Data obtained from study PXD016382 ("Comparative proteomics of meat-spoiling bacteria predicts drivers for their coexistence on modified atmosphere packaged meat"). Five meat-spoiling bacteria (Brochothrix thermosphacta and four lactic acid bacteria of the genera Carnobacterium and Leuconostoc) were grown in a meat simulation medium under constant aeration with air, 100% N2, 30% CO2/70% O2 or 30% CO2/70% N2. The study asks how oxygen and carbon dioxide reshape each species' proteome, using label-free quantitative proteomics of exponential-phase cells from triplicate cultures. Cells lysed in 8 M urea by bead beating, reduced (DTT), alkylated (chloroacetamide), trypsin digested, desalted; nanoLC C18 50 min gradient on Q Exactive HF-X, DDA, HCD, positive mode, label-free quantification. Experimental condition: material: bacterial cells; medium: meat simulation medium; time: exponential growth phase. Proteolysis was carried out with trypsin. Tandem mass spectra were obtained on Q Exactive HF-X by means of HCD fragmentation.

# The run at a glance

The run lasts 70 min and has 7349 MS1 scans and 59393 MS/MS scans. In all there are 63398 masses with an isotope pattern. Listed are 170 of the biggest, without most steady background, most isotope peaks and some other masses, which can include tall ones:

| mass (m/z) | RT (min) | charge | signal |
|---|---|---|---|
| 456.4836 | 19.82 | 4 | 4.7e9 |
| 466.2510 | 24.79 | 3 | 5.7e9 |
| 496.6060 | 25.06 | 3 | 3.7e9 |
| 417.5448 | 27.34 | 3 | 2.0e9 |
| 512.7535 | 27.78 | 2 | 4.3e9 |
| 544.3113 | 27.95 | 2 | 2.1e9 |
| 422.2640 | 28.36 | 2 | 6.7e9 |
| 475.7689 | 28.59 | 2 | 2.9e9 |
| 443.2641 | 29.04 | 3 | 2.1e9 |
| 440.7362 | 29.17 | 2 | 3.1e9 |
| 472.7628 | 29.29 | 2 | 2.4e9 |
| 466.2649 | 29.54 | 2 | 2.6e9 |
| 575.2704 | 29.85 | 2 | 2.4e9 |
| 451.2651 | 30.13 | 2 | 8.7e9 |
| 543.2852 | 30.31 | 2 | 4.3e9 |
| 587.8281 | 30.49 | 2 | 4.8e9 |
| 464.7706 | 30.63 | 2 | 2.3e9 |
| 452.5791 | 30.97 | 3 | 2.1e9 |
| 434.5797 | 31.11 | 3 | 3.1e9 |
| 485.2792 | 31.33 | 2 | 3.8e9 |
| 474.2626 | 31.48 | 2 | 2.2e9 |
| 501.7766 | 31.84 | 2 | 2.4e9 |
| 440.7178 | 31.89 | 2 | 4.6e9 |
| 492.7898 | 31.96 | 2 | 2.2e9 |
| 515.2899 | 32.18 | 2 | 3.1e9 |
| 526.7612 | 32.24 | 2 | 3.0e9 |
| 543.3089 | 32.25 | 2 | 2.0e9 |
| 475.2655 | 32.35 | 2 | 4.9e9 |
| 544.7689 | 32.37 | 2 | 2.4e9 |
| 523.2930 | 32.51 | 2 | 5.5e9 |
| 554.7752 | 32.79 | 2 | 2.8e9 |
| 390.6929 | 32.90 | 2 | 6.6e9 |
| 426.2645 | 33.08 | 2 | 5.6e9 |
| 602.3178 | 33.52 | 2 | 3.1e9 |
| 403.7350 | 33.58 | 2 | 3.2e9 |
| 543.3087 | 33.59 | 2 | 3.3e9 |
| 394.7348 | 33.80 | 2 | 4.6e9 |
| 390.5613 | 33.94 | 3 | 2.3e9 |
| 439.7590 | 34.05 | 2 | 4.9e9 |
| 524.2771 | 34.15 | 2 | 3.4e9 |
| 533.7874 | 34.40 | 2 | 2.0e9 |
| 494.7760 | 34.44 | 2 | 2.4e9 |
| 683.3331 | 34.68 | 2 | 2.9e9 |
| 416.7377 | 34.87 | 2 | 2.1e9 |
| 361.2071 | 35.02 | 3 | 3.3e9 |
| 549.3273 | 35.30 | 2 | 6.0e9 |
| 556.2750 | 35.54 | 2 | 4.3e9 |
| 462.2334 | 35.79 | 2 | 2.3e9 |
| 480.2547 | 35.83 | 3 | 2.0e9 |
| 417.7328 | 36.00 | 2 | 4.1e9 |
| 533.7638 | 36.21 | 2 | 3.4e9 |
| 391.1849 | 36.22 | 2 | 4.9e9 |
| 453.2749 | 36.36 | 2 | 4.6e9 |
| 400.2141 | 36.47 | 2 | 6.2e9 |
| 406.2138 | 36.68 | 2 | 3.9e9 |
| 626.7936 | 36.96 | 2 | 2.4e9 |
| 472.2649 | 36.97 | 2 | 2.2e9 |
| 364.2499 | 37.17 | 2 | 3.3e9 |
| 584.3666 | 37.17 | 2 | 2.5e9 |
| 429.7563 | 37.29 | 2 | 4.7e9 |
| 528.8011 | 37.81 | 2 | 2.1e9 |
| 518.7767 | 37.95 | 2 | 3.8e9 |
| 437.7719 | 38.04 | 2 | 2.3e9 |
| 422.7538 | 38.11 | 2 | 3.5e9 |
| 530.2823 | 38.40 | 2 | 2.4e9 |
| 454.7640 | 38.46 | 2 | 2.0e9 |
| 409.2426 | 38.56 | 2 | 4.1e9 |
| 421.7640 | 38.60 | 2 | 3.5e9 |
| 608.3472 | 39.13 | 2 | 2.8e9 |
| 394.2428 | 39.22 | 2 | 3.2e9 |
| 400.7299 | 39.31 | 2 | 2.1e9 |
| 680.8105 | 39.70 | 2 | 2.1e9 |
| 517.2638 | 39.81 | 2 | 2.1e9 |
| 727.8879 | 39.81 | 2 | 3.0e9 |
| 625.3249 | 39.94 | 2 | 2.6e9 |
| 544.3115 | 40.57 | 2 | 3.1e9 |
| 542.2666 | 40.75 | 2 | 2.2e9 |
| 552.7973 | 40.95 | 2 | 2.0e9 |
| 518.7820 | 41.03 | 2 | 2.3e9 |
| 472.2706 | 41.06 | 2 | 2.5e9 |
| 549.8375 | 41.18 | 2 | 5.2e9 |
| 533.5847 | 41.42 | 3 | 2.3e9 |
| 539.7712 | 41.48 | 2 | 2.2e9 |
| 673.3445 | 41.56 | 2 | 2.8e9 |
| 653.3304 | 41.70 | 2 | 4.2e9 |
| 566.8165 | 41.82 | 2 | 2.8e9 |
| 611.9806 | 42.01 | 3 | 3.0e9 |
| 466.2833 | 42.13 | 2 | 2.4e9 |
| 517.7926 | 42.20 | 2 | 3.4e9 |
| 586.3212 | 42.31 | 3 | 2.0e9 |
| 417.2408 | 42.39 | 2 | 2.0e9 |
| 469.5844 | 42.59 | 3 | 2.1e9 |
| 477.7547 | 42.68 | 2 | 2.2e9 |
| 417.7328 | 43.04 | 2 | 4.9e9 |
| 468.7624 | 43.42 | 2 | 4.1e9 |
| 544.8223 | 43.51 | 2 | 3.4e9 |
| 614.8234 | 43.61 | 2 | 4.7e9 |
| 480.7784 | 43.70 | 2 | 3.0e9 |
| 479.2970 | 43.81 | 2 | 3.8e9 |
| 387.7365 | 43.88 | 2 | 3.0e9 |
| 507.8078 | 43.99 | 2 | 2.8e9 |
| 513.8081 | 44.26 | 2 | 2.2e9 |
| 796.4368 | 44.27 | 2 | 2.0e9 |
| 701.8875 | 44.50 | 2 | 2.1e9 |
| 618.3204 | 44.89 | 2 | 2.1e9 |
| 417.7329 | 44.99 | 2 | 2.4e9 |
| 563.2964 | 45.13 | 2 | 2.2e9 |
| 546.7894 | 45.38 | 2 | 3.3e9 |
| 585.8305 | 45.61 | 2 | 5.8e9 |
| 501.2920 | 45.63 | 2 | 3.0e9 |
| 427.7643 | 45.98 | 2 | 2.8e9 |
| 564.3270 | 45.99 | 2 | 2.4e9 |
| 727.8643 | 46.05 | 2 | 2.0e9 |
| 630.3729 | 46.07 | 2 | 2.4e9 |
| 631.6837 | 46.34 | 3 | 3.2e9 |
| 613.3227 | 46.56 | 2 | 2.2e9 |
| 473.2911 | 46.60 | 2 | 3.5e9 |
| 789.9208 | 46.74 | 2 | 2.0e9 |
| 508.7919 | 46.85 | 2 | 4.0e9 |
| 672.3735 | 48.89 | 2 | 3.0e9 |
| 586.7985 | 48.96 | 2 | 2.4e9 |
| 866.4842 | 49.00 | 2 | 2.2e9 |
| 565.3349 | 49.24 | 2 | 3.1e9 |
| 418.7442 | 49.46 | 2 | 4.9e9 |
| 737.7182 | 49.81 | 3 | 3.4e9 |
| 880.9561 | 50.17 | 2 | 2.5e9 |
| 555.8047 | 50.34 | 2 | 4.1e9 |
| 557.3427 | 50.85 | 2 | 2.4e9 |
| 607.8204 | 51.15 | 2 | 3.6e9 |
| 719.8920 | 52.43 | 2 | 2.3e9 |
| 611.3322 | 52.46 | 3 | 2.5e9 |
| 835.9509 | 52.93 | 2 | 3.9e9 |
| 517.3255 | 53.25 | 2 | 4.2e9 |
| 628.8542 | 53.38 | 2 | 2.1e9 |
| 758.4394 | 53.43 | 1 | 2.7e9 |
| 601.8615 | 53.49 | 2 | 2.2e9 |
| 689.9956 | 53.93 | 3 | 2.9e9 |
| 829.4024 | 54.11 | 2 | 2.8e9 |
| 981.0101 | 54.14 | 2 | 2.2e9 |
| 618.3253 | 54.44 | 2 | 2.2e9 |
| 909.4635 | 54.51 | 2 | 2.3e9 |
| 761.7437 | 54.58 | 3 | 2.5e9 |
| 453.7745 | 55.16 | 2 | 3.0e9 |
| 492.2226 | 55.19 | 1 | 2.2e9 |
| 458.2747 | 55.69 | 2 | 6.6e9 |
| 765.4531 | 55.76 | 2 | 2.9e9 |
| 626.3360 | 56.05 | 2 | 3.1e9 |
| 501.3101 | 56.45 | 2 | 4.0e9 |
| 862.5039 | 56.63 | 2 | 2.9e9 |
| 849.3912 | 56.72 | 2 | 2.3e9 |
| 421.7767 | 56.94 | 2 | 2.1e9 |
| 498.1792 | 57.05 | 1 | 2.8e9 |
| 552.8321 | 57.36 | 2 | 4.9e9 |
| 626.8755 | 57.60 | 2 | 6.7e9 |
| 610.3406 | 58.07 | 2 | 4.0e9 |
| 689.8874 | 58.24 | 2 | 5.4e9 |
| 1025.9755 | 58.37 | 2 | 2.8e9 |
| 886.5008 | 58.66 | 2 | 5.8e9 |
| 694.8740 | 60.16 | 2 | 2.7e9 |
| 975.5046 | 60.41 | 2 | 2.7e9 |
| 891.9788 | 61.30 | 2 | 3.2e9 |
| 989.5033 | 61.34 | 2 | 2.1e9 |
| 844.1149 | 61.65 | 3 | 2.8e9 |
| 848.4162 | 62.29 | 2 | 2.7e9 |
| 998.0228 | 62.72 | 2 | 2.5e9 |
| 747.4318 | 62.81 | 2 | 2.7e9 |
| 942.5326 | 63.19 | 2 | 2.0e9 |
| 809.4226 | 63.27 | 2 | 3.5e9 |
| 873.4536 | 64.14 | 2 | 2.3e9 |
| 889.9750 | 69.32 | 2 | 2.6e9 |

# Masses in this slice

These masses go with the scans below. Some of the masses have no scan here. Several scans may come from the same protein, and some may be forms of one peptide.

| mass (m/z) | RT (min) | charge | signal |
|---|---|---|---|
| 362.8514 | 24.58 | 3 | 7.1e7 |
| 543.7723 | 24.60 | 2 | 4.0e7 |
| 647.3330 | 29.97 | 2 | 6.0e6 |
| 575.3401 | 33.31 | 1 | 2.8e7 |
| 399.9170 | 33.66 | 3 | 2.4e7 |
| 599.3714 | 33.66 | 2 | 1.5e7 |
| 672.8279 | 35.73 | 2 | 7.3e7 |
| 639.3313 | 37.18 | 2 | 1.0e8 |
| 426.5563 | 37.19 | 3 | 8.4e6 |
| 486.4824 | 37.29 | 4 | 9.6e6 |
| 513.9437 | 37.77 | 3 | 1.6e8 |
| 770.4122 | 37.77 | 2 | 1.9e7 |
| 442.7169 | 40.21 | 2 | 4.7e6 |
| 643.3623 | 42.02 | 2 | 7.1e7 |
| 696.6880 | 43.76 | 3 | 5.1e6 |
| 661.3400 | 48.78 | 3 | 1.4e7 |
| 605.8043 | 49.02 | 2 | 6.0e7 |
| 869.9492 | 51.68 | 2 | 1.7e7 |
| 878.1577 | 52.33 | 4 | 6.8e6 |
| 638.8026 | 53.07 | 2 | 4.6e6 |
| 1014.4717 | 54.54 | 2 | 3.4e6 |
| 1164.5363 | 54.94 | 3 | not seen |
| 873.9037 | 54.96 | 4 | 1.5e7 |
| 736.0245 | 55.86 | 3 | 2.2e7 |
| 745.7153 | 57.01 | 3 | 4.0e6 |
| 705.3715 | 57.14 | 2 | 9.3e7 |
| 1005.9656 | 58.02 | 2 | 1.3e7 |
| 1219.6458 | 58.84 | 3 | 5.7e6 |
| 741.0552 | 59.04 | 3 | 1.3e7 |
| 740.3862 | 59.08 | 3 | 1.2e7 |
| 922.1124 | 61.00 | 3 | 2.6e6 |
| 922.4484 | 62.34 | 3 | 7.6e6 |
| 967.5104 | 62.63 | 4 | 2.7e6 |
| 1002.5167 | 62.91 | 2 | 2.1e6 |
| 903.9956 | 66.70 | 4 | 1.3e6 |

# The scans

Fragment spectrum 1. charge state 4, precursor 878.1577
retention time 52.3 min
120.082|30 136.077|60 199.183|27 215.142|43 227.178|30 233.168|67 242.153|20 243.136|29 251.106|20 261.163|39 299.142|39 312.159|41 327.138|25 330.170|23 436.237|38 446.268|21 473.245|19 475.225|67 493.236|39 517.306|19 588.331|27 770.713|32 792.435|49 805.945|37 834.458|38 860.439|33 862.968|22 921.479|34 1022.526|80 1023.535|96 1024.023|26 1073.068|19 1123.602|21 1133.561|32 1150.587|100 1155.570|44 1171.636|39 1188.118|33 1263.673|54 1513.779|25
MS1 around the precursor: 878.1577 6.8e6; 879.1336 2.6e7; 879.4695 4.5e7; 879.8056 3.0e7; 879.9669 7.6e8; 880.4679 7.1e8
Leading candidate: unknown

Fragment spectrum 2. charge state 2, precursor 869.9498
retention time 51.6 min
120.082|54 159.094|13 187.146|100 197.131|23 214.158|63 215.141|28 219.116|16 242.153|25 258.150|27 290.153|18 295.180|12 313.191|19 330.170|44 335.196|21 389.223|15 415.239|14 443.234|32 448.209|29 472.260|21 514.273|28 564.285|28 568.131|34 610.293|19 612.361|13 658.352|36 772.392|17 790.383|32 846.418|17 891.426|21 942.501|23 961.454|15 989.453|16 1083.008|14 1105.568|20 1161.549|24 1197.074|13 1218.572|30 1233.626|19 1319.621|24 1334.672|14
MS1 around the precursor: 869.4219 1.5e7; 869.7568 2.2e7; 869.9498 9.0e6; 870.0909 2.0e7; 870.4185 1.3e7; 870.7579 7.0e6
Leading candidate: TGVFTGAYGINPIN[Deamidated]GEK
Confidence: 0.90
Lower-ranked matches: none
Protein: Leucine--tRNA ligase (leuS, A0ABP2AZG6)
Identified fragments:
ion	m/z
y4	448.209
y6	658.352
y7	772.392
y9	942.501
y10	1105.568
y12	1233.626
y13	1334.672
b3	258.150
immonium F	120.082

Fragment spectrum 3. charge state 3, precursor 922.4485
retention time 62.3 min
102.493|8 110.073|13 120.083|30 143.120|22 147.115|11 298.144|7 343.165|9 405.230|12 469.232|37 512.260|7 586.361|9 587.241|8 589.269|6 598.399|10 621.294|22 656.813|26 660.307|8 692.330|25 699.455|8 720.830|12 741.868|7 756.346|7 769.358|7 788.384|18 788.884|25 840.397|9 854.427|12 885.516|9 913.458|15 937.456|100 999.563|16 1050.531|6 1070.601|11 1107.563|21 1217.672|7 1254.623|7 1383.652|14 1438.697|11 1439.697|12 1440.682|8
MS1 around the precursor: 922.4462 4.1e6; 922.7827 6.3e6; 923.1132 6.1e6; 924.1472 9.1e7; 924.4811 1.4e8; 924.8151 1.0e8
Leading candidate: AN[Deamidated]GFNVLHPMGWDAFGLPAEQYAMK
Confidence: 0.75
Lower-ranked matches: ANGFN[Deamidated]VLHPMGWDAFGLPAEQYAMK (prob. 0.10); none of these (prob. 0.15)
Protein: Leucine--tRNA ligase (leuS, A0ABP2AZG6)
Identified fragments, taking the likeliest candidate:
ion	m/z
y1	147.115
y4	512.260
y6	769.358
y7	840.397
y8	937.456
y8++	469.232
y9	1050.531
y10	1107.563
y11	1254.623
b8	854.427
b13++	720.830
b14++	756.346
int(PAE)	298.144
int(PAEQY)	589.269
int(PAEQYA)	660.307
immonium H	110.073
immonium F	120.083

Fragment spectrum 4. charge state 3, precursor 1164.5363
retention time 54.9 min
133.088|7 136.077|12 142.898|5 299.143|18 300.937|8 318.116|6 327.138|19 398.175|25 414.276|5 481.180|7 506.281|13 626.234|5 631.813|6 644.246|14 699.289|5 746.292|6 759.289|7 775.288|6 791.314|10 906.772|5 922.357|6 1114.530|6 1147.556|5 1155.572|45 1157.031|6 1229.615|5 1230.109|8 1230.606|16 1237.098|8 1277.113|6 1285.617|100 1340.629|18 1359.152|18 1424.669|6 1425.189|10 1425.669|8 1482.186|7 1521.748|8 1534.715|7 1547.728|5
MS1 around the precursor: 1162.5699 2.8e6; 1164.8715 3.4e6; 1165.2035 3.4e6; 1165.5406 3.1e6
Leading candidate: YYAMDMFPYPSGQGLHVGHPEGYTATDIMSR
Confidence: 0.90
Lower-ranked matches: none
Protein: Leucine--tRNA ligase (leuS, A0ABP2AZG6)
Identified fragments:
ion	m/z
y4	506.281
y10	1114.530
y12	1340.629
y14	1534.715
y22++	1155.572
y23++	1237.098
y24++	1285.617
y25++	1359.152
y26++	1424.669
y27++	1482.186
y28++	1547.728
b2	327.138
b3	398.175
b5	644.246
b6	775.288
b7	922.357
y24-NH3++	1277.113
b5-H2O	626.234
a2	299.143
int(AMD)	318.116
int(YAMD)	481.180
immonium Y	136.077

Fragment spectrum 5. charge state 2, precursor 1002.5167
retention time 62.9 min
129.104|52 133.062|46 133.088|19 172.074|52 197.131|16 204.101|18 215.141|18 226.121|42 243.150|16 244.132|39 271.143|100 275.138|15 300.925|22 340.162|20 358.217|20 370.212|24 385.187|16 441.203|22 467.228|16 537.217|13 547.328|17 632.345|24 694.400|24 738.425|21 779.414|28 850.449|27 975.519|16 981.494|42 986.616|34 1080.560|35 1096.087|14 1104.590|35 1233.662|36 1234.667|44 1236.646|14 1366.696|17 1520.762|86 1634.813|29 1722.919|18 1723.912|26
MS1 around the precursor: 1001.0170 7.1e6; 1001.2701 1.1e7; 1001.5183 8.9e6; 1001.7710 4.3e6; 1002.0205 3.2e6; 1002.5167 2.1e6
Leading candidate: GNVVNPDDIVMAFGADTLR
Confidence: 0.90
Lower-ranked matches: none
Protein: Leucine--tRNA ligase (leuS, A0ABP2AZG6)
Identified fragments:
ion	m/z
y6	632.345
y7	779.414
y8	850.449
y9	981.494
y10	1080.560
y14	1520.762
y15	1634.813
b2	172.074
b3	271.143
b4	370.212
b5-NH3	467.228
a3	243.150
int(TL-H2O)	197.131
int(TL)	215.141
int(PDDI)	441.203

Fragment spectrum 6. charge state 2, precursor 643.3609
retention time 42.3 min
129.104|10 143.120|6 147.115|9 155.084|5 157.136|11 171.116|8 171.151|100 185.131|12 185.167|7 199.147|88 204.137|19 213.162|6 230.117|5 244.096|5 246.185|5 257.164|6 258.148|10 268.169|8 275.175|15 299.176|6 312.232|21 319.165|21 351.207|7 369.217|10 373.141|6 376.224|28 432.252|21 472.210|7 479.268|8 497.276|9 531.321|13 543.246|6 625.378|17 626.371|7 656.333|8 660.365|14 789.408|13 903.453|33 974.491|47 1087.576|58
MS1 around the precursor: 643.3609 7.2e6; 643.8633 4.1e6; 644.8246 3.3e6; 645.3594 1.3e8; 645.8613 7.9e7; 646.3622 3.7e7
Leading candidate: VVLANEEVIDGK
Confidence: 0.99
Lower-ranked matches: none
Protein: Leucine--tRNA ligase (leuS, A0ABP2AZG6)
Identified fragments:
ion	m/z
y1	147.115
y2	204.137
y3	319.165
y4	432.252
y5	531.321
y6	660.365
y7	789.408
y8	903.453
y9	974.491
y10	1087.576
b2	199.147
b3	312.232
y1-H2O	129.104
a2	171.151
int(LA-CO)	157.136
int(LA)	185.131
int(VL-CO)	185.167
int(VL)	213.162
int(NE)	244.096
int(LAN)	299.176
int(NEE)	373.141
int(NEEV)	472.210

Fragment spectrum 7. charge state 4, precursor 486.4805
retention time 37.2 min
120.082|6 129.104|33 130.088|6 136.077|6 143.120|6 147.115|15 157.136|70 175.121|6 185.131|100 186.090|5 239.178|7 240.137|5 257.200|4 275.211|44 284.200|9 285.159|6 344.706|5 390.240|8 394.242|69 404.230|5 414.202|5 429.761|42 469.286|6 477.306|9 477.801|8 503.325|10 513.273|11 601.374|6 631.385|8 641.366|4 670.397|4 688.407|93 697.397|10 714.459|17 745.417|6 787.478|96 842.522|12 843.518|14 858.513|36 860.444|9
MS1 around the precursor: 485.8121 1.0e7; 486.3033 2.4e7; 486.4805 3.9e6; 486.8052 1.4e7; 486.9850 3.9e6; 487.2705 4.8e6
Leading candidate: TGHNPADFTSQNVDHFR
Confidence: 0.60
Lower-ranked matches: none of these (prob. 0.40)
Protein: Leucine--tRNA ligase (leuS, A0ABP2AZG6), if the peptide is right
Identified fragments:
ion	m/z
y1	175.121
immonium F	120.082

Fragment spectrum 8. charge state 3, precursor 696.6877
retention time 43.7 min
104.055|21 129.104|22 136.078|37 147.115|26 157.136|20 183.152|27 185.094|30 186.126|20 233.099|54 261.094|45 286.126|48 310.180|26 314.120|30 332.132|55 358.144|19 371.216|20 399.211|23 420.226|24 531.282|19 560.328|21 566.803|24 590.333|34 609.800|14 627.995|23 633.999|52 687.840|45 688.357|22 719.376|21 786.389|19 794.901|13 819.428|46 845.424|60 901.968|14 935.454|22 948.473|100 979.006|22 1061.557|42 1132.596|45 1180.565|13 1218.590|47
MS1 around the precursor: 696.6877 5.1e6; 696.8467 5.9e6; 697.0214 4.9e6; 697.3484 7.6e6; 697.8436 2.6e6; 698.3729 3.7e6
Leading candidate: MGPLTQNKPWSEEGITGSR
Confidence: 0.99
Lower-ranked matches: none
Protein: Leucine--tRNA ligase (leuS, A0ABP2AZG6)
Identified fragments:
ion	m/z
y4	420.226
y6	590.333
y7	719.376
y9	935.454
y11	1218.590
y11++	609.800
y14++	794.901
y15++	845.424
y16++	901.968
y17+++	633.999
y18++	979.006
b3	286.126
b4	399.211
y14-NH3++	786.389
a4	371.216
immonium M	104.055

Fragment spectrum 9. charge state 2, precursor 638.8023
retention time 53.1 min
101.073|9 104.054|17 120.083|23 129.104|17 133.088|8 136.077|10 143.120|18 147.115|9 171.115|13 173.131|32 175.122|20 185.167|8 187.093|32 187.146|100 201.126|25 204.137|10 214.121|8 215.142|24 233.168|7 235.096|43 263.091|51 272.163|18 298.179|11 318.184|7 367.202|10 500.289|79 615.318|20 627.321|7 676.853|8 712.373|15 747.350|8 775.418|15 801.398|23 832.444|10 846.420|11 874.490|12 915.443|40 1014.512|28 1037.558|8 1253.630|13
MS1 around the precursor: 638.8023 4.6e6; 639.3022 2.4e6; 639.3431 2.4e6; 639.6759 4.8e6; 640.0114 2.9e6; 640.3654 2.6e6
Leading candidate: MMVNWDPIDR
Confidence: 0.99
Lower-ranked matches: none
Protein: Leucine--tRNA ligase (leuS, A0ABP2AZG6)
Identified fragments:
ion	m/z
y1	175.122
y4	500.289
y5	615.318
y6	801.398
y7	915.443
y8	1014.512
b2	263.091
a2	235.096
immonium M	104.054

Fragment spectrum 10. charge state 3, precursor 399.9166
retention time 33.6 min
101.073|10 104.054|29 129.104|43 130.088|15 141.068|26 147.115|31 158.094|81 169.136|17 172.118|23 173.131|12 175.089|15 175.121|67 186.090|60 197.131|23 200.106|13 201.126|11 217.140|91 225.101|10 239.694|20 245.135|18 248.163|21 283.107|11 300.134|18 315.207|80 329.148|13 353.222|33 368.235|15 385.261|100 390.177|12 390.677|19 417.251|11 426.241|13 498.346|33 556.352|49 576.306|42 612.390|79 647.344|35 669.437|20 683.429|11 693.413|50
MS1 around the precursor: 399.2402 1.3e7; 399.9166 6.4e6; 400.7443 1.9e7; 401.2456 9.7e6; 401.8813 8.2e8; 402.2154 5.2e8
Leading candidate: IKPVIAGGDVTK
Confidence: 0.90
Lower-ranked matches: none
Protein: Leucine--tRNA ligase (leuS, A0ABP2AZG6)
Identified fragments:
ion	m/z
y1	147.115
y2	248.163
y6	576.306
y7	647.344
y1-H2O	129.104
y1-NH3	130.088
b9-H2O++	417.251

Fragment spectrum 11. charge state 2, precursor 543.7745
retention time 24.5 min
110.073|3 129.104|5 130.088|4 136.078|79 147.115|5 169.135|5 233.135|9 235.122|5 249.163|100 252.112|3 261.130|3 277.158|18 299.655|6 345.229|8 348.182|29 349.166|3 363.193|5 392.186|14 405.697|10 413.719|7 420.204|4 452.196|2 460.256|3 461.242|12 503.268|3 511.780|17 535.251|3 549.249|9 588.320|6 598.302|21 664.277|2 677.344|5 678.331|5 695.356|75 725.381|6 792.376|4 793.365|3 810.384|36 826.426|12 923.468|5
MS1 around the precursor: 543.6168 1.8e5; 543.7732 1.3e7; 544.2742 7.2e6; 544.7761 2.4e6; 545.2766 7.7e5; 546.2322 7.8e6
Leading candidate: YIDPHNAEK
Confidence: 0.90
Lower-ranked matches: none
Protein: Leucine--tRNA ligase (leuS, A0ABP2AZG6)
Identified fragments:
ion	m/z
y1	147.115
y4	461.242
y5	598.302
y5++	299.655
y6	695.356
y6++	348.182
y7	810.384
y7++	405.697
y8	923.468
b2	277.158
b3	392.186
y1-H2O	129.104
y1-NH3	130.088
y6-H2O	677.344
y6-NH3	678.331
y7-H2O	792.376
a2	249.163
int(PH)	235.122
int(HN)	252.112
int(PHN)	349.166
int(PHNA)	420.204
int(HNAE)	452.196
int(PHNAE)	549.249
immonium H	110.073
immonium Y	136.078

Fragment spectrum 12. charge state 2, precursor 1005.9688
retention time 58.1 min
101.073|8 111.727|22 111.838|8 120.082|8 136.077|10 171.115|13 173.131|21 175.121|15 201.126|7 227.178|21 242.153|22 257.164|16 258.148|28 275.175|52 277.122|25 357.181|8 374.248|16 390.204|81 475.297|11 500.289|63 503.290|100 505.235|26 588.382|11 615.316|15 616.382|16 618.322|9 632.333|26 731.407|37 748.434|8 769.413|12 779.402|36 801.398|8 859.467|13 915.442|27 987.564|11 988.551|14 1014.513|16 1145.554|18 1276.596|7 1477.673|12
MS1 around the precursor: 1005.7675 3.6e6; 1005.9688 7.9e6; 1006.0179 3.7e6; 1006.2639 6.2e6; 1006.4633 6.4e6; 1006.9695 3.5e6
Against scan 9, the neutral mass is about 734.33 Da heavier. Shared peaks include scan 9's y1, y4, y5, y6, y7 and y8.
Leading candidate: GLAYESNMMVNWDPIDR
Confidence: 0.99
Lower-ranked matches: none
Protein: Leucine--tRNA ligase (leuS, A0ABP2AZG6)
Identified fragments:
ion	m/z
y1	175.121
y4	500.289
y5	615.316
y6	801.398
y7	915.442
y8	1014.513
y9	1145.554
y10	1276.596
y12	1477.673
b2	171.115
b3	242.153
immonium Y	136.077

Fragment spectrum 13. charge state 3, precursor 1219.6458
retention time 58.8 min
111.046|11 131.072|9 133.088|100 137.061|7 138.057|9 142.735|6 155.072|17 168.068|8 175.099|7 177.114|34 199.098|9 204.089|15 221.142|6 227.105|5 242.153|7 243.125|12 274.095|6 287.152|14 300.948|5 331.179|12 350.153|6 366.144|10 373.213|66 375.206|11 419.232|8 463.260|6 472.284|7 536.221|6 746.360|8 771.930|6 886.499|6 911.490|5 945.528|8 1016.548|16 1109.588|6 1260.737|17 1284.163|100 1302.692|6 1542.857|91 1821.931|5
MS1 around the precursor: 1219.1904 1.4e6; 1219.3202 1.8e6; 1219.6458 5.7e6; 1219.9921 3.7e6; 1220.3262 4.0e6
Leading candidate: DWIFSRQRYWGEPIPVIHWEDGTTTLVPEK at M+1
Confidence: 0.60
Lower-ranked matches: none of these (prob. 0.40)
Protein: Leucine--tRNA ligase (leuS, A0ABP2AZG6), if the peptide is right
Identified fragments:
ion	m/z
y3	373.213
y4	472.284
y9	945.528
y16	1821.931
y16++	911.490
y18++	1016.548
y20++	1109.588
y22++	1284.163
int(YWGE)	536.221

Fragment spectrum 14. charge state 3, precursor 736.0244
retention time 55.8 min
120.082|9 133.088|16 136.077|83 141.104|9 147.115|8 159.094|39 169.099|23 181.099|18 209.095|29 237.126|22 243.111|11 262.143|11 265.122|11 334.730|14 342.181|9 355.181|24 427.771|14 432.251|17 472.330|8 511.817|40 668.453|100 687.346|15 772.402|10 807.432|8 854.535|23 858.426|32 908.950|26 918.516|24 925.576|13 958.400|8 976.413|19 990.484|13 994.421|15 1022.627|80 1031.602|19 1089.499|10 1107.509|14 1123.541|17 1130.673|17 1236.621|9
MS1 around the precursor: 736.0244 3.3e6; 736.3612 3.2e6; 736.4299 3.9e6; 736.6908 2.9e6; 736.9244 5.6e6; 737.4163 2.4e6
Leading candidate: EPYTGDGLHINSDFLDGLDK
Confidence: 0.99
Lower-ranked matches: none
Protein: Leucine--tRNA ligase (leuS, A0ABP2AZG6)
Identified fragments:
ion	m/z
y1	147.115
y2	262.143
y4	432.251
y7	807.432
y10	1123.541
y11	1236.621
y12++	687.346
y14++	772.402
y16++	858.426
y17++	908.950
y18++	990.484
b2-H2O	209.095
immonium F	120.082
immonium Y	136.077
Probably mixed in: ANGVVIGGASIWLSK [z=2] - b3 243.111, b4 342.181, y9 918.516, y10 1031.602, y11 1130.673

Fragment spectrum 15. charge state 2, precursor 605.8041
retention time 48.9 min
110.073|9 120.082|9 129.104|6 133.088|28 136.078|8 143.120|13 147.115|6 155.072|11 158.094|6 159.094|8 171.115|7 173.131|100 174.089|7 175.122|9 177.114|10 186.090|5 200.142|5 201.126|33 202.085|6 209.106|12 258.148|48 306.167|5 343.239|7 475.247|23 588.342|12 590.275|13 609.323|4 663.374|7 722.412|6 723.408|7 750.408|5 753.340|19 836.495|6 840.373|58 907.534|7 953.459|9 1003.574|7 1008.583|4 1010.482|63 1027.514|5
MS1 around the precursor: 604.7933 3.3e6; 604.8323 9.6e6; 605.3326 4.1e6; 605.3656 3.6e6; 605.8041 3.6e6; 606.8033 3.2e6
Leading candidate: SLGLSYDWNR
Confidence: 0.99
Lower-ranked matches: none
Protein: Leucine--tRNA ligase (leuS, A0ABP2AZG6)
Identified fragments:
ion	m/z
y1	175.122
y3	475.247
y4	590.275
y5	753.340
y6	840.373
y7	953.459
y8	1010.482
b2	201.126
b3	258.148
y1-NH3	158.094
a2	173.131
int(LG-CO)	143.120
int(LG)	171.115
immonium Y	136.078
immonium W	159.094

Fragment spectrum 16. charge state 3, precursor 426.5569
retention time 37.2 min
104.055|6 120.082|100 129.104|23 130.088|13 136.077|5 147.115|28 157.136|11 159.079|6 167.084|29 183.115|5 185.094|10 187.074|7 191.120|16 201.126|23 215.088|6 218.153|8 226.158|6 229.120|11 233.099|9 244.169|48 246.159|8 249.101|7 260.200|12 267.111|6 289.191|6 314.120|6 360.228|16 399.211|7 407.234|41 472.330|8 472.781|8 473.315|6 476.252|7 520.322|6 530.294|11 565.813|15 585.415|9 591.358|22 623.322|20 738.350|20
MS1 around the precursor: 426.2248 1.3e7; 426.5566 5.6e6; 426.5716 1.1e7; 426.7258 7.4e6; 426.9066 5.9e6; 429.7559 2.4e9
Leading candidate: DLDKDSMIAAAK
Confidence: 0.99
Lower-ranked matches: none
Protein: Leucine--tRNA ligase (leuS, A0ABP2AZG6)
Identified fragments:
ion	m/z
y1	147.115
y2	218.153
y3	289.191
y4	360.228
y5	473.315
b2	229.120
y1-H2O	129.104
y1-NH3	130.088
a2	201.126
immonium M	104.055

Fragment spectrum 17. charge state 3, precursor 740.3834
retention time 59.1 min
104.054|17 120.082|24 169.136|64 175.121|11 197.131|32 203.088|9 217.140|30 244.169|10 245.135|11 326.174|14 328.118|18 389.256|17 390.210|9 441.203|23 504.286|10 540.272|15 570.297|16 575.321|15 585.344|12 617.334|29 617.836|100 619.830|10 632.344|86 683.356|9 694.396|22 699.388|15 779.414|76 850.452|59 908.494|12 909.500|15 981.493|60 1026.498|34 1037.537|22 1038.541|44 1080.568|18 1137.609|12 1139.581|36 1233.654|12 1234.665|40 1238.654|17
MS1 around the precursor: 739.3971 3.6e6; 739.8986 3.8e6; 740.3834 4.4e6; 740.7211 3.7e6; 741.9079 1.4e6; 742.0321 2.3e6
Relative to scan 5, this peptide measures about 215.11 Da heavier. Recurring here: that scan's y6, y7, y8, y9 and y10.
Leading candidate: SKGNVVNPDDIVMAFGADTLR
Confidence: 0.99
Lower-ranked matches: none
Protein: Leucine--tRNA ligase (leuS, A0ABP2AZG6)
Identified fragments:
ion	m/z
y1	175.121
y3	389.256
y4	504.286
y5	575.321
y6	632.344
y7	779.414
y7++	390.210
y8	850.452
y9	981.493
y10	1080.568
b6	585.344
b7	699.388
b10	1026.498
b11	1139.581
b11++	570.297
b12	1238.654
b12++	619.830
int(MA)	203.088
int(PDD)	328.118
int(PDDI)	441.203
int(PDDIV)	540.272
immonium M	104.054
immonium F	120.082

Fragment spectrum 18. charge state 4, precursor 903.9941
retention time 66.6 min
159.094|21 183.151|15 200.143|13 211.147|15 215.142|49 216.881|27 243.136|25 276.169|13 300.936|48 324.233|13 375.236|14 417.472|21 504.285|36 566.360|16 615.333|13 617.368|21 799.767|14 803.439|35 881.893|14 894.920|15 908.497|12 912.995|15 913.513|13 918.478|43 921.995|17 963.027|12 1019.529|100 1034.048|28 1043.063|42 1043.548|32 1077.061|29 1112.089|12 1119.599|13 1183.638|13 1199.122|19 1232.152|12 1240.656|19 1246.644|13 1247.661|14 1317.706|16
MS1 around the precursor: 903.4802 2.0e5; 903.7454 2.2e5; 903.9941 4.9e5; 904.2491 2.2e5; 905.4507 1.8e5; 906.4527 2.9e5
Leading candidate: ELPLLLPHATELRPSGSGESPLANLTDWLEVTR at M+1
Confidence: 0.90
Lower-ranked matches: none
Protein: Leucine--tRNA ligase (leuS, A0ABP2AZG6)
Identified fragments:
ion	m/z
y2	276.169
y3	375.236
y4	504.285
y5	617.368
y6	803.439
y7	918.478
y8	1019.529
y10	1246.644
y11	1317.706
b2	243.136
b5	566.360
b20++	1043.063
b23++	1183.638
b24++	1240.656
b20-H2O++	1034.048
b24-NH3++	1232.152
a2	215.142
int(LP-CO)	183.151
int(LP)	211.147
int(LPL)	324.233
immonium W	159.094

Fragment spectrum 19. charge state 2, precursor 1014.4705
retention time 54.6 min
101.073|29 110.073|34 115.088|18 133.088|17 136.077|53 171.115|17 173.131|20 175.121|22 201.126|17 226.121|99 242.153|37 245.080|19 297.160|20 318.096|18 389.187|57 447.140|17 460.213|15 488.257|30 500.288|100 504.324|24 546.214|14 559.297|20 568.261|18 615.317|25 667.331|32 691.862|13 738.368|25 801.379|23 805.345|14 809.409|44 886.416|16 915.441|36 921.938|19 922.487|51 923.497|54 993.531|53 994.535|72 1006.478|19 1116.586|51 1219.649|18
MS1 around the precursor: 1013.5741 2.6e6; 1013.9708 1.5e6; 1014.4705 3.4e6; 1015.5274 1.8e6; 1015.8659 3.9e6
Leading candidate: GLAYESNM[Oxidation]MVNWDPIDR at M+1
Confidence: 0.55
Lower-ranked matches: GLAYESNMM[Oxidation]VNWDPIDR at M+1 (prob. 0.35)
Protein: Leucine--tRNA ligase (leuS, A0ABP2AZG6)
Identified fragments, taking the likeliest candidate:
ion	m/z
y1	175.121
y4	500.288
y5	615.317
y7	915.441
b2	171.115
b3	242.153
immonium Y	136.077

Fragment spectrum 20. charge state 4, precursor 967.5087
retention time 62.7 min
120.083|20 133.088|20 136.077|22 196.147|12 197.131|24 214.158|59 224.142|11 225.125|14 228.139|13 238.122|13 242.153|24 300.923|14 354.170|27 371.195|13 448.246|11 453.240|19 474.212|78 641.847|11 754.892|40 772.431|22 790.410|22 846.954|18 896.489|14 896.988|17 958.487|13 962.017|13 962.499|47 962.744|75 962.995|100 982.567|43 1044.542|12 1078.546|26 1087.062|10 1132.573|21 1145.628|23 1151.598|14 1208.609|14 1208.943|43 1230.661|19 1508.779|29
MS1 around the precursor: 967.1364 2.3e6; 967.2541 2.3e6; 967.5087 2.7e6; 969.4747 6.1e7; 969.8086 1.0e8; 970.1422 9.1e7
Leading candidate: QIEVYTTRPDTLFGASYMVLAPEHQLVDEIATEK at M+2
Confidence: 0.90
Lower-ranked matches: none
Protein: Leucine--tRNA ligase (leuS, A0ABP2AZG6)
Identified fragments:
ion	m/z
y4	448.246
y10	1145.628
y11++	641.847
y13	1508.779
y13++	754.892
y14++	790.410
y15++	846.954
y16++	896.489
y17++	962.017
y19++	1087.062
y28+++	1044.542
y30+++	1132.573
y32+++	1208.609
b2	242.153
b3	371.195
y19-NH3++	1078.546
b2-H2O	224.142
b2-NH3	225.125
b3-NH3	354.170
b4-NH3	453.240
b17-H2O++	962.995
a2	214.158
p-H2O++++	962.499
p-NH3++++	962.744
immonium F	120.083
immonium Y	136.077
y16++ isotope	896.988
y32+++ isotope	1208.943

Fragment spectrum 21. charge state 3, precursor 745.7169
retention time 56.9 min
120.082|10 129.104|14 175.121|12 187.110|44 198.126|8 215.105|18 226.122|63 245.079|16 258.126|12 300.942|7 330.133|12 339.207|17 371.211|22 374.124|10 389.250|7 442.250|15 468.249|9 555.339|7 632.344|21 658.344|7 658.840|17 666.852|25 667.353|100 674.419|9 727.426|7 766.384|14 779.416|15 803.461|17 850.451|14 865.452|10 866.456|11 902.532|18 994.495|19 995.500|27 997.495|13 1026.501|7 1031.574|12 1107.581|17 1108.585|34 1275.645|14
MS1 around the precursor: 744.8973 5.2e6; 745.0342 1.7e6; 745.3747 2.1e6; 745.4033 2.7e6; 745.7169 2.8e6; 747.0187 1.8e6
Against scan 17, the neutral mass is about 16.00 Da heavier. Shared peaks include that scan's b10, y1, y6, y7 and y8. Shifted by that mass: scan 17's y9 to 997.495.
Leading candidate: SKGNVVNPDDIVM[Oxidation]AFGADTLR
Confidence: 0.90
Lower-ranked matches: none
Protein: Leucine--tRNA ligase (leuS, A0ABP2AZG6)
Identified fragments:
ion	m/z
y1	175.121
y6	632.344
y7	779.416
y8	850.451
y9	997.495
b10	1026.501
b2-H2O	198.126
immonium F	120.082
Probably mixed in: DVDEEVETLAELK [z=2] - b2 215.105, b3 330.133, y6 674.419, y7 803.461, y8 902.532, y9 1031.574, y11 1275.645

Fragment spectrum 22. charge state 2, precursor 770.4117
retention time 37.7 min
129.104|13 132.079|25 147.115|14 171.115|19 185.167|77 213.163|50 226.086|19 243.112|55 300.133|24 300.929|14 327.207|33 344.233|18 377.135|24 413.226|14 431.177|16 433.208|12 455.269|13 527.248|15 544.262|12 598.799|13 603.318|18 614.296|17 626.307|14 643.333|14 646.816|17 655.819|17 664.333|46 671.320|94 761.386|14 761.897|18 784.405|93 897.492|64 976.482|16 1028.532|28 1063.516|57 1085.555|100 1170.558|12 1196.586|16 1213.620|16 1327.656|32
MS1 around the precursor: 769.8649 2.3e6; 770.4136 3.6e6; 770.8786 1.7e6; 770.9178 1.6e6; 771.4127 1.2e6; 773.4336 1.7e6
Leading candidate: LVNQGMILGSNHEK
Confidence: 0.99
Lower-ranked matches: none
Protein: Leucine--tRNA ligase (leuS, A0ABP2AZG6)
Identified fragments:
ion	m/z
y1	147.115
y5	614.296
y6	671.320
y7	784.405
y8	897.492
y9	1028.532
y10	1085.555
y11	1213.620
y12	1327.656
y12++	664.333
b2	213.163
b3	327.207
b4	455.269
b6	643.333
y1-H2O	129.104
y11-NH3	1196.586
y11-NH3++	598.799
y12-NH3++	655.819
b6-NH3	626.307
a2	185.167
p-NH3++	761.897
int(LG)	171.115
int(NQ)	243.112
int(NQG)	300.133
int(NQGM)	431.177

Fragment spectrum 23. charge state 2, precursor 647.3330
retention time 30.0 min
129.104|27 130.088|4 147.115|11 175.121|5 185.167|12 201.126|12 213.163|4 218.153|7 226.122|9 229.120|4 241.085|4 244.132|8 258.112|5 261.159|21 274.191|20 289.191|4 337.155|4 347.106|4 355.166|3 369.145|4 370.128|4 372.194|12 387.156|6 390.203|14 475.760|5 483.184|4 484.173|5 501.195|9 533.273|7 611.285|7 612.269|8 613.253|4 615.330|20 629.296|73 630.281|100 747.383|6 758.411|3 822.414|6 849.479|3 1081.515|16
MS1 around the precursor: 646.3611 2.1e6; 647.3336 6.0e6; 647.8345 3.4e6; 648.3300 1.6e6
Relative to scan 16, the neutral mass is about 16.00 Da heavier. Shared peaks include that scan's b2, y1, y2 and y3.
Leading candidate: DLDKDSM[Oxidation]IAAAK
Confidence: 0.90
Lower-ranked matches: none
Protein: Leucine--tRNA ligase (leuS, A0ABP2AZG6)
Identified fragments:
ion	m/z
y1	147.115
y2	218.153
y3	289.191
y8	822.414
y9++	475.760
y10++	533.273
b2	229.120
y1-H2O	129.104
y1-NH3	130.088
y8-CH4SO	758.411
a2	201.126
p-CH4SO++	615.330

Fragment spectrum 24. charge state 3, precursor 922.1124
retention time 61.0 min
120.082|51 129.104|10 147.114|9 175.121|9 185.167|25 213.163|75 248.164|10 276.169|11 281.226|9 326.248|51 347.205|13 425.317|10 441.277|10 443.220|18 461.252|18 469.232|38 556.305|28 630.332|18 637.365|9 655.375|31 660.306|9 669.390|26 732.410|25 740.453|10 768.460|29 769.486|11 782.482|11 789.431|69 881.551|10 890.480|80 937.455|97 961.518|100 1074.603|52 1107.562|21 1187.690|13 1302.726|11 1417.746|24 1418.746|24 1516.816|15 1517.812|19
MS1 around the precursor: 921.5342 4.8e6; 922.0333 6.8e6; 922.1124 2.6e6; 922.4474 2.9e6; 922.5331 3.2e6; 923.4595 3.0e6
Leading candidate: ANGFNVLHPMGWDAFGLPAEQYAMK
Confidence: 0.60
Lower-ranked matches: none of these (prob. 0.40)
Protein: Leucine--tRNA ligase (leuS, A0ABP2AZG6), if the peptide is right
Identified fragments:
ion	m/z
y1	147.114
y8	937.455
y8++	469.232
y10	1107.562
immonium F	120.082

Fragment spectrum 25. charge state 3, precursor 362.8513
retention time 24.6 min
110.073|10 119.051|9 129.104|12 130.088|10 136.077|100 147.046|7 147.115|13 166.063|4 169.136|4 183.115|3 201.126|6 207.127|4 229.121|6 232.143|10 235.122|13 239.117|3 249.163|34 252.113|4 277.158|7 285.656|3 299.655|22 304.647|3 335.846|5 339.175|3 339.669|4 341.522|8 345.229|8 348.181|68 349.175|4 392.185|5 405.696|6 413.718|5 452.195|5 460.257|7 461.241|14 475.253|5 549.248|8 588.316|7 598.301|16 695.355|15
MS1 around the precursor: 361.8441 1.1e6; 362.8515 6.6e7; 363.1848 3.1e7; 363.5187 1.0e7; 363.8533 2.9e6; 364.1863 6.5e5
Same neutral mass as scan 11, at another charge and at about the same time. The peaks in common include that scan's b3, y1, y4, y5, y5++, y6, y6++ and y7++.
Leading candidate: YIDPHNAEK
Confidence: 0.99
Lower-ranked matches: none
Protein: Leucine--tRNA ligase (leuS, A0ABP2AZG6)
Identified fragments:
ion	m/z
y1	147.115
y4	461.241
y5	598.301
y5++	299.655
y6	695.355
y6++	348.181
y7++	405.696
b2	277.158
b3	392.185
y1-H2O	129.104
y1-NH3	130.088
y6-H2O++	339.175
y6-NH3++	339.669
b5-H2O++	304.647
a2	249.163
int(ID-CO)	201.126
int(PH-CO)	207.127
int(ID)	229.121
int(PH)	235.122
int(HN)	252.113
int(HNAE)	452.195
int(PHNAE)	549.248
immonium H	110.073
immonium Y	136.077

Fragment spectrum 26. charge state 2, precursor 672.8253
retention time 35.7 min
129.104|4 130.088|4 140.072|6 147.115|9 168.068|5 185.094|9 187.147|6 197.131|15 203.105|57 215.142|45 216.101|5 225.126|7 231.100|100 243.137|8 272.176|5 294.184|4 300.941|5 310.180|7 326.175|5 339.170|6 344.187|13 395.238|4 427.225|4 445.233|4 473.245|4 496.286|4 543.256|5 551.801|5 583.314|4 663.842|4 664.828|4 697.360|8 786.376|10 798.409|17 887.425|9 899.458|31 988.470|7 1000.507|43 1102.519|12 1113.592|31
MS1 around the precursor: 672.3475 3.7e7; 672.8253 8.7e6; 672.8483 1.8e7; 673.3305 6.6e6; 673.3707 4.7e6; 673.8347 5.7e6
Leading candidate: EINTTDPTYYK
Confidence: 0.99
Lower-ranked matches: none
Protein: Leucine--tRNA ligase (leuS, A0ABP2AZG6)
Identified fragments:
ion	m/z
y1	147.115
y2	310.180
y3	473.245
y6	786.376
y7	887.425
y8	988.470
y9	1102.519
b2	243.137
y1-H2O	129.104
y1-NH3	130.088
b2-H2O	225.126
b3-H2O	339.170
a2	215.142

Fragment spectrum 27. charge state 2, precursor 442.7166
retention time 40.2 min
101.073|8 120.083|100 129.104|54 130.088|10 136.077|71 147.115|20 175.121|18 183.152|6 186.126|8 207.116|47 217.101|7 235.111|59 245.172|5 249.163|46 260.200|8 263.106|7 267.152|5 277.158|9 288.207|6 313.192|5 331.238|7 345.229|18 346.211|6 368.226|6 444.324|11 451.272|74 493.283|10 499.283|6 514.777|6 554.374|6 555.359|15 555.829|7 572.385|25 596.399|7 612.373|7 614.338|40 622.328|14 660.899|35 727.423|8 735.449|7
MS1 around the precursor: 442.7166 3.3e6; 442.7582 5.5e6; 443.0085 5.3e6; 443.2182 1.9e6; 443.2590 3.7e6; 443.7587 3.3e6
Leading candidate: DFEFAQK
Confidence: 0.98
Lower-ranked matches: none
Protein: Leucine--tRNA ligase (leuS, A0ABP2AZG6)
Identified fragments:
ion	m/z
y1	147.115
y3	346.211
y4	493.283
y5	622.328
b2	263.106
y1-H2O	129.104
y1-NH3	130.088
a2	235.111
immonium Q	101.073
immonium F	120.083

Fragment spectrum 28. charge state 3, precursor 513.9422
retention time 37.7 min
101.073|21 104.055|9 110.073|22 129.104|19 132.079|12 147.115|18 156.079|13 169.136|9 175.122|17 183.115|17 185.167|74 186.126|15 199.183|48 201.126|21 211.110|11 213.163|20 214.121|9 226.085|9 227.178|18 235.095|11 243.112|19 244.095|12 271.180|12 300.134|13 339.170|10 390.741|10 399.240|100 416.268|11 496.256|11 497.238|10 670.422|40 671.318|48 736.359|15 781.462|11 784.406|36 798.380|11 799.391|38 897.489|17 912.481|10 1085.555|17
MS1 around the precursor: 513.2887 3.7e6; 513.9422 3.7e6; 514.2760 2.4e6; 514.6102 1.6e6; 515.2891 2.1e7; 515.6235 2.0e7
The same neutral mass as scan 22, in a different charge state and at about the same time. The peaks in common include that scan's b2, y1, y6, y7, y8 and y10.
Leading candidate: LVNQGMILGSNHEK
Confidence: 0.90
Lower-ranked matches: none
Protein: Leucine--tRNA ligase (leuS, A0ABP2AZG6)
Identified fragments:
ion	m/z
y1	147.115
y6	671.318
y7	784.406
y8	897.489
y10	1085.555
b2	213.163
y1-H2O	129.104
a2	185.167
int(NQG)	300.134
immonium Q	101.073
immonium M	104.055
immonium H	110.073

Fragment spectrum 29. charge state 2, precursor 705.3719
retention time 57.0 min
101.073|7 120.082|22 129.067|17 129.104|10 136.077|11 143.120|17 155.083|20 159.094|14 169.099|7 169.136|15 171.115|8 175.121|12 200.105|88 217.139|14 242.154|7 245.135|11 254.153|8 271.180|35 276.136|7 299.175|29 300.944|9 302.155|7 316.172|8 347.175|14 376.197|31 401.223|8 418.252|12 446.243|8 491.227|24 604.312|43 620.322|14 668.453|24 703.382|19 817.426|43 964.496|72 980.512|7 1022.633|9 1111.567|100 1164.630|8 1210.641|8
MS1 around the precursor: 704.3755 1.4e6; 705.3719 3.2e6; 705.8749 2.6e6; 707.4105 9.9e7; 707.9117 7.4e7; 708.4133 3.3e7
Leading candidate: GAAVFFNVLDSNR
Confidence: 0.99
Lower-ranked matches: none
Protein: Leucine--tRNA ligase (leuS, A0ABP2AZG6)
Identified fragments:
ion	m/z
y1	175.121
y3	376.197
y4	491.227
y5	604.312
y6	703.382
y7	817.426
y8	964.496
y9	1111.567
y10	1210.641
b2	129.067
b3	200.105
b4	299.175
b5	446.243
a2	101.073
a4	271.180
a5	418.252
int(AV-CO)	143.120
int(AV)	171.115
int(AAV)	242.154
immonium F	120.082

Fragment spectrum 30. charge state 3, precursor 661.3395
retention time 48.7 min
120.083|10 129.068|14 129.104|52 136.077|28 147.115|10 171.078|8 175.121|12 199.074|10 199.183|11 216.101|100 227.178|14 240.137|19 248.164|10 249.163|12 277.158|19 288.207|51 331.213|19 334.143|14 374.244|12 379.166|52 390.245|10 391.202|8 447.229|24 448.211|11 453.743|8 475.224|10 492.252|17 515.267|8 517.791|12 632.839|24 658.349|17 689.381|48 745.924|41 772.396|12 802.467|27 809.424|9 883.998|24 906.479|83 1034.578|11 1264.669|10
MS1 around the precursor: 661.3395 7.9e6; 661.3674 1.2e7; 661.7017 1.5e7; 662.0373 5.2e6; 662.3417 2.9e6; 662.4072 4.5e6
Leading candidate: DKTGVFTGAYGINPIN[Deamidated]GEK
Confidence: 0.45
Lower-ranked matches: none of these (prob. 0.55)
Protein: Leucine--tRNA ligase (leuS, A0ABP2AZG6), if the peptide is right
Identified fragments:
ion	m/z
y1	147.115
y4	448.211
y6	658.349
y7	772.396
y1-H2O	129.104
immonium F	120.083
immonium Y	136.077

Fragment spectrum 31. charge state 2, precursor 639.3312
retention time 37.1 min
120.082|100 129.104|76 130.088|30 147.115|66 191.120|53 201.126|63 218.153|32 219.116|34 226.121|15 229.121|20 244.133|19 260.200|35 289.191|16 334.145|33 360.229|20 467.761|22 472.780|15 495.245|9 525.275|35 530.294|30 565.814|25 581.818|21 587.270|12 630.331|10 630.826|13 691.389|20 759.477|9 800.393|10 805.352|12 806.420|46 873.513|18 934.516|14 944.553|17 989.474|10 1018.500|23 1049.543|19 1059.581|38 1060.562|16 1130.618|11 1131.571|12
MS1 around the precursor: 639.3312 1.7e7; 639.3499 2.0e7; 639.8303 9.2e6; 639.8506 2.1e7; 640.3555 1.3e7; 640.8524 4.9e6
Same neutral mass as scan 16, at another charge and at about the same time. Shared peaks include scan 16's b2, y1, y2, y3 and y4.
Leading candidate: DLDKDSMIAAAK
Confidence: 0.99
Lower-ranked matches: none
Protein: Leucine--tRNA ligase (leuS, A0ABP2AZG6)
Identified fragments:
ion	m/z
y1	147.115
y2	218.153
y3	289.191
y4	360.229
y7	691.389
y8	806.420
y9	934.516
y9++	467.761
y10	1049.543
y10++	525.275
y11++	581.818
b2	229.121
b5	587.270
b7	805.352
b9	989.474
b9++	495.245
y1-H2O	129.104
y1-NH3	130.088
a2	201.126
p-H2O++	630.331
int(DK)	244.133
p-H2O++ isotope	630.826

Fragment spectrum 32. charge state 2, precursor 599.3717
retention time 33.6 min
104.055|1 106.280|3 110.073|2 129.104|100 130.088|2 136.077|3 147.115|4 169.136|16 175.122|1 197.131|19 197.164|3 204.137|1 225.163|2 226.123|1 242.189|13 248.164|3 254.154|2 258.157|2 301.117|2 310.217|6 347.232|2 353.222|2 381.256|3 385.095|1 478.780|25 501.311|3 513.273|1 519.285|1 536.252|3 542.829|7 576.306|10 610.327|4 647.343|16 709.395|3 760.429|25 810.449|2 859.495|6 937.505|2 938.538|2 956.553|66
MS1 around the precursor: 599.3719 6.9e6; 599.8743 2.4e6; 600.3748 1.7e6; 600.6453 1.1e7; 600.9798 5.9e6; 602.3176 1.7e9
The same neutral mass as scan 10, at another charge and at about the same time. The peaks in common include scan 10's y1, y2, y6 and y7.
Leading candidate: IKPVIAGGDVTK
Confidence: 0.99
Lower-ranked matches: none
Protein: Leucine--tRNA ligase (leuS, A0ABP2AZG6)
Identified fragments:
ion	m/z
y1	147.115
y2	248.164
y3	347.232
y5	519.285
y6	576.306
y7	647.343
y8	760.429
y9	859.495
y10	956.553
y10++	478.780
y11++	542.829
b2	242.189
y1-H2O	129.104
y1-NH3	130.088
y10-H2O	938.538
b2-NH3	225.163
int(PV-CO)	169.136
int(PV)	197.131
int(AGGD)	301.117
int(PVI)	310.217
int(PVIA)	381.256

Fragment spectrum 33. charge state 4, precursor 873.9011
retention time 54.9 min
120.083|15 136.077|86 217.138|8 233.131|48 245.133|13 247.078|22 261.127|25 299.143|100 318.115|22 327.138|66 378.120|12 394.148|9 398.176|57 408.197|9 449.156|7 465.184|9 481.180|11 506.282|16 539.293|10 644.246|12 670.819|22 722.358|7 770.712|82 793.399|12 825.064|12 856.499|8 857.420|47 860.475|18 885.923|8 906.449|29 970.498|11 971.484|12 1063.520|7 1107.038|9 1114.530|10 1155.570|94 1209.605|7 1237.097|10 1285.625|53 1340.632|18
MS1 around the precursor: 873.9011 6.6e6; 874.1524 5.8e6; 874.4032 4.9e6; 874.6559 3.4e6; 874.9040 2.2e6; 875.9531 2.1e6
Leading candidate: YYAMDMFPYPSGQGLHVGHPEGYTATDIMSR at M+1
Confidence: 0.90
Lower-ranked matches: none
Protein: Leucine--tRNA ligase (leuS, A0ABP2AZG6)
Identified fragments:
ion	m/z
y4	506.282
y6	722.358
y7	793.399
y10	1114.530
y12	1340.632
y12++	670.819
y16++	885.923
y20++	1063.520
y21++	1107.038
y22++	1155.570
y22+++	770.712
y23++	1237.097
y23+++	825.064
y24++	1285.625
y24+++	857.420
y25+++	906.449
b2	327.138
b3	398.176
b5	644.246
y4-NH3++	245.133
a2	299.143
int(PY-CO)	233.131
int(MD)	247.078
int(PY)	261.127
int(AMD)	318.115
int(MDM)	378.120
int(DMF)	394.148
int(FPY)	408.197
int(AMDM)	449.156
int(YAMD)	481.180
immonium F	120.083
immonium Y	136.077

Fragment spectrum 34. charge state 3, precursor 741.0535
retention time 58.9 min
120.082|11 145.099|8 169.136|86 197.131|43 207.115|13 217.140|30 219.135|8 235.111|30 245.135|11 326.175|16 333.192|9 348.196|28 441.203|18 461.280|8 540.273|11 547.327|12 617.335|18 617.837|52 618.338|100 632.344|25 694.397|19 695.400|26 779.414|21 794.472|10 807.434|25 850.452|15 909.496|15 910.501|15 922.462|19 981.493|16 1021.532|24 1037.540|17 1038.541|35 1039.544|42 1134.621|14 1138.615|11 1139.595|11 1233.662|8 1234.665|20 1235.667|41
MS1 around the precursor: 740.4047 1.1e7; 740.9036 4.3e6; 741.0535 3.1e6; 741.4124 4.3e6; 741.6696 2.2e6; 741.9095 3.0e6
Leading candidate: SKGNVVNPDDIVMAFGADTLR at M+2
Confidence: 0.55
Lower-ranked matches: none of these (prob. 0.45)
Protein: Leucine--tRNA ligase (leuS, A0ABP2AZG6), if the peptide is right
Identified fragments:
ion	m/z
y6	632.344
y7	779.414
y8	850.452
y9	981.493
immonium F	120.082

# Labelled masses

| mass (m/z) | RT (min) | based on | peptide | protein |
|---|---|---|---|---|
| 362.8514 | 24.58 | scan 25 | YIDPHNAEK | leuS |
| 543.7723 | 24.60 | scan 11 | YIDPHNAEK | leuS |
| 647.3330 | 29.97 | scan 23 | DLDKDSM[Oxidation]IAAAK | leuS |
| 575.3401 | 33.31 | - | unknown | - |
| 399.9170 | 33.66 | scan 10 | IKPVIAGGDVTK | leuS |
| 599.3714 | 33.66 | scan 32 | IKPVIAGGDVTK | leuS |
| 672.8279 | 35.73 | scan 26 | EINTTDPTYYK | leuS |
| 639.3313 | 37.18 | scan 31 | DLDKDSMIAAAK | leuS |
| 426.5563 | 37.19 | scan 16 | DLDKDSMIAAAK | leuS |
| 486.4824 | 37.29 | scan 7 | TGHNPADFTSQNVDHFR (uncertain) | leuS, if the peptide is right |
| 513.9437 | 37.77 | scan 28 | LVNQGMILGSNHEK | leuS |
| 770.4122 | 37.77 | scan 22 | LVNQGMILGSNHEK | leuS |
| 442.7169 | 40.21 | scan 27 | DFEFAQK | leuS |
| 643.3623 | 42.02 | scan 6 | VVLANEEVIDGK | leuS |
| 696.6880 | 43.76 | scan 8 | MGPLTQNKPWSEEGITGSR | leuS |
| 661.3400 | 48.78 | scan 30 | DKTGVFTGAYGINPIN[Deamidated]GEK (only a guess) | leuS, if the peptide is right |
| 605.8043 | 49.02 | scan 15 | SLGLSYDWNR | leuS |
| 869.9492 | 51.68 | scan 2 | TGVFTGAYGINPIN[Deamidated]GEK | leuS |
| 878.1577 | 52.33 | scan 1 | unknown | - |
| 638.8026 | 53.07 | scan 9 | MMVNWDPIDR | leuS |
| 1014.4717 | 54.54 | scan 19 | GLAYESNM[Oxidation]MVNWDPIDR at M+1 (site uncertain) | leuS |
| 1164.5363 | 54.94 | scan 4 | YYAMDMFPYPSGQGLHVGHPEGYTATDIMSR | leuS |
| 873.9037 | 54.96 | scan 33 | YYAMDMFPYPSGQGLHVGHPEGYTATDIMSR at M+1 | leuS |
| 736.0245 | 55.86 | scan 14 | EPYTGDGLHINSDFLDGLDK | leuS |
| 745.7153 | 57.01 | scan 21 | SKGNVVNPDDIVM[Oxidation]AFGADTLR | leuS |
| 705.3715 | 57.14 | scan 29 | GAAVFFNVLDSNR | leuS |
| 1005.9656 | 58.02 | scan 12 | GLAYESNMMVNWDPIDR | leuS |
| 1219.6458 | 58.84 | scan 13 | DWIFSRQRYWGEPIPVIHWEDGTTTLVPEK at M+1 (uncertain) | leuS, if the peptide is right |
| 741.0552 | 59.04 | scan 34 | SKGNVVNPDDIVMAFGADTLR at M+2 (uncertain) | leuS, if the peptide is right |
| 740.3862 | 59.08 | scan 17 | SKGNVVNPDDIVMAFGADTLR | leuS |
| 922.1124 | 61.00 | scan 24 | ANGFNVLHPMGWDAFGLPAEQYAMK (uncertain) | leuS, if the peptide is right |
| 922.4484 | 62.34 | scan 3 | AN[Deamidated]GFNVLHPMGWDAFGLPAEQYAMK (site uncertain) | leuS |
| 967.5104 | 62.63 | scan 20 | QIEVYTTRPDTLFGASYMVLAPEHQLVDEIATEK at M+2 | leuS |
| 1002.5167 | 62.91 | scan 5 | GNVVNPDDIVMAFGADTLR | leuS |
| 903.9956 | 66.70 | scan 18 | ELPLLLPHATELRPSGSGESPLANLTDWLEVTR at M+1 | leuS |

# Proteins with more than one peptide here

- Scans 2, 3, 4, 5, 6, 8, 9, 10, 11, 12, 14, 15, 16, 17, 18, 19, 20, 21, 22, 23, 25, 26, 27, 28, 29, 31, 32 and 33: 20 peptides of Leucine--tRNA ligase (leuS, A0ABP2AZG6). These scans cover residues 33-63, 67-91, 113-133, 146-174, 227-273, 301-317, 345-351, 356-387, 444-476, 502-510, 562-575, 579-599, 605-623 and 762-773 of its 803 residues. Scans 7, 13, 24, 30 and 34 may belong here too.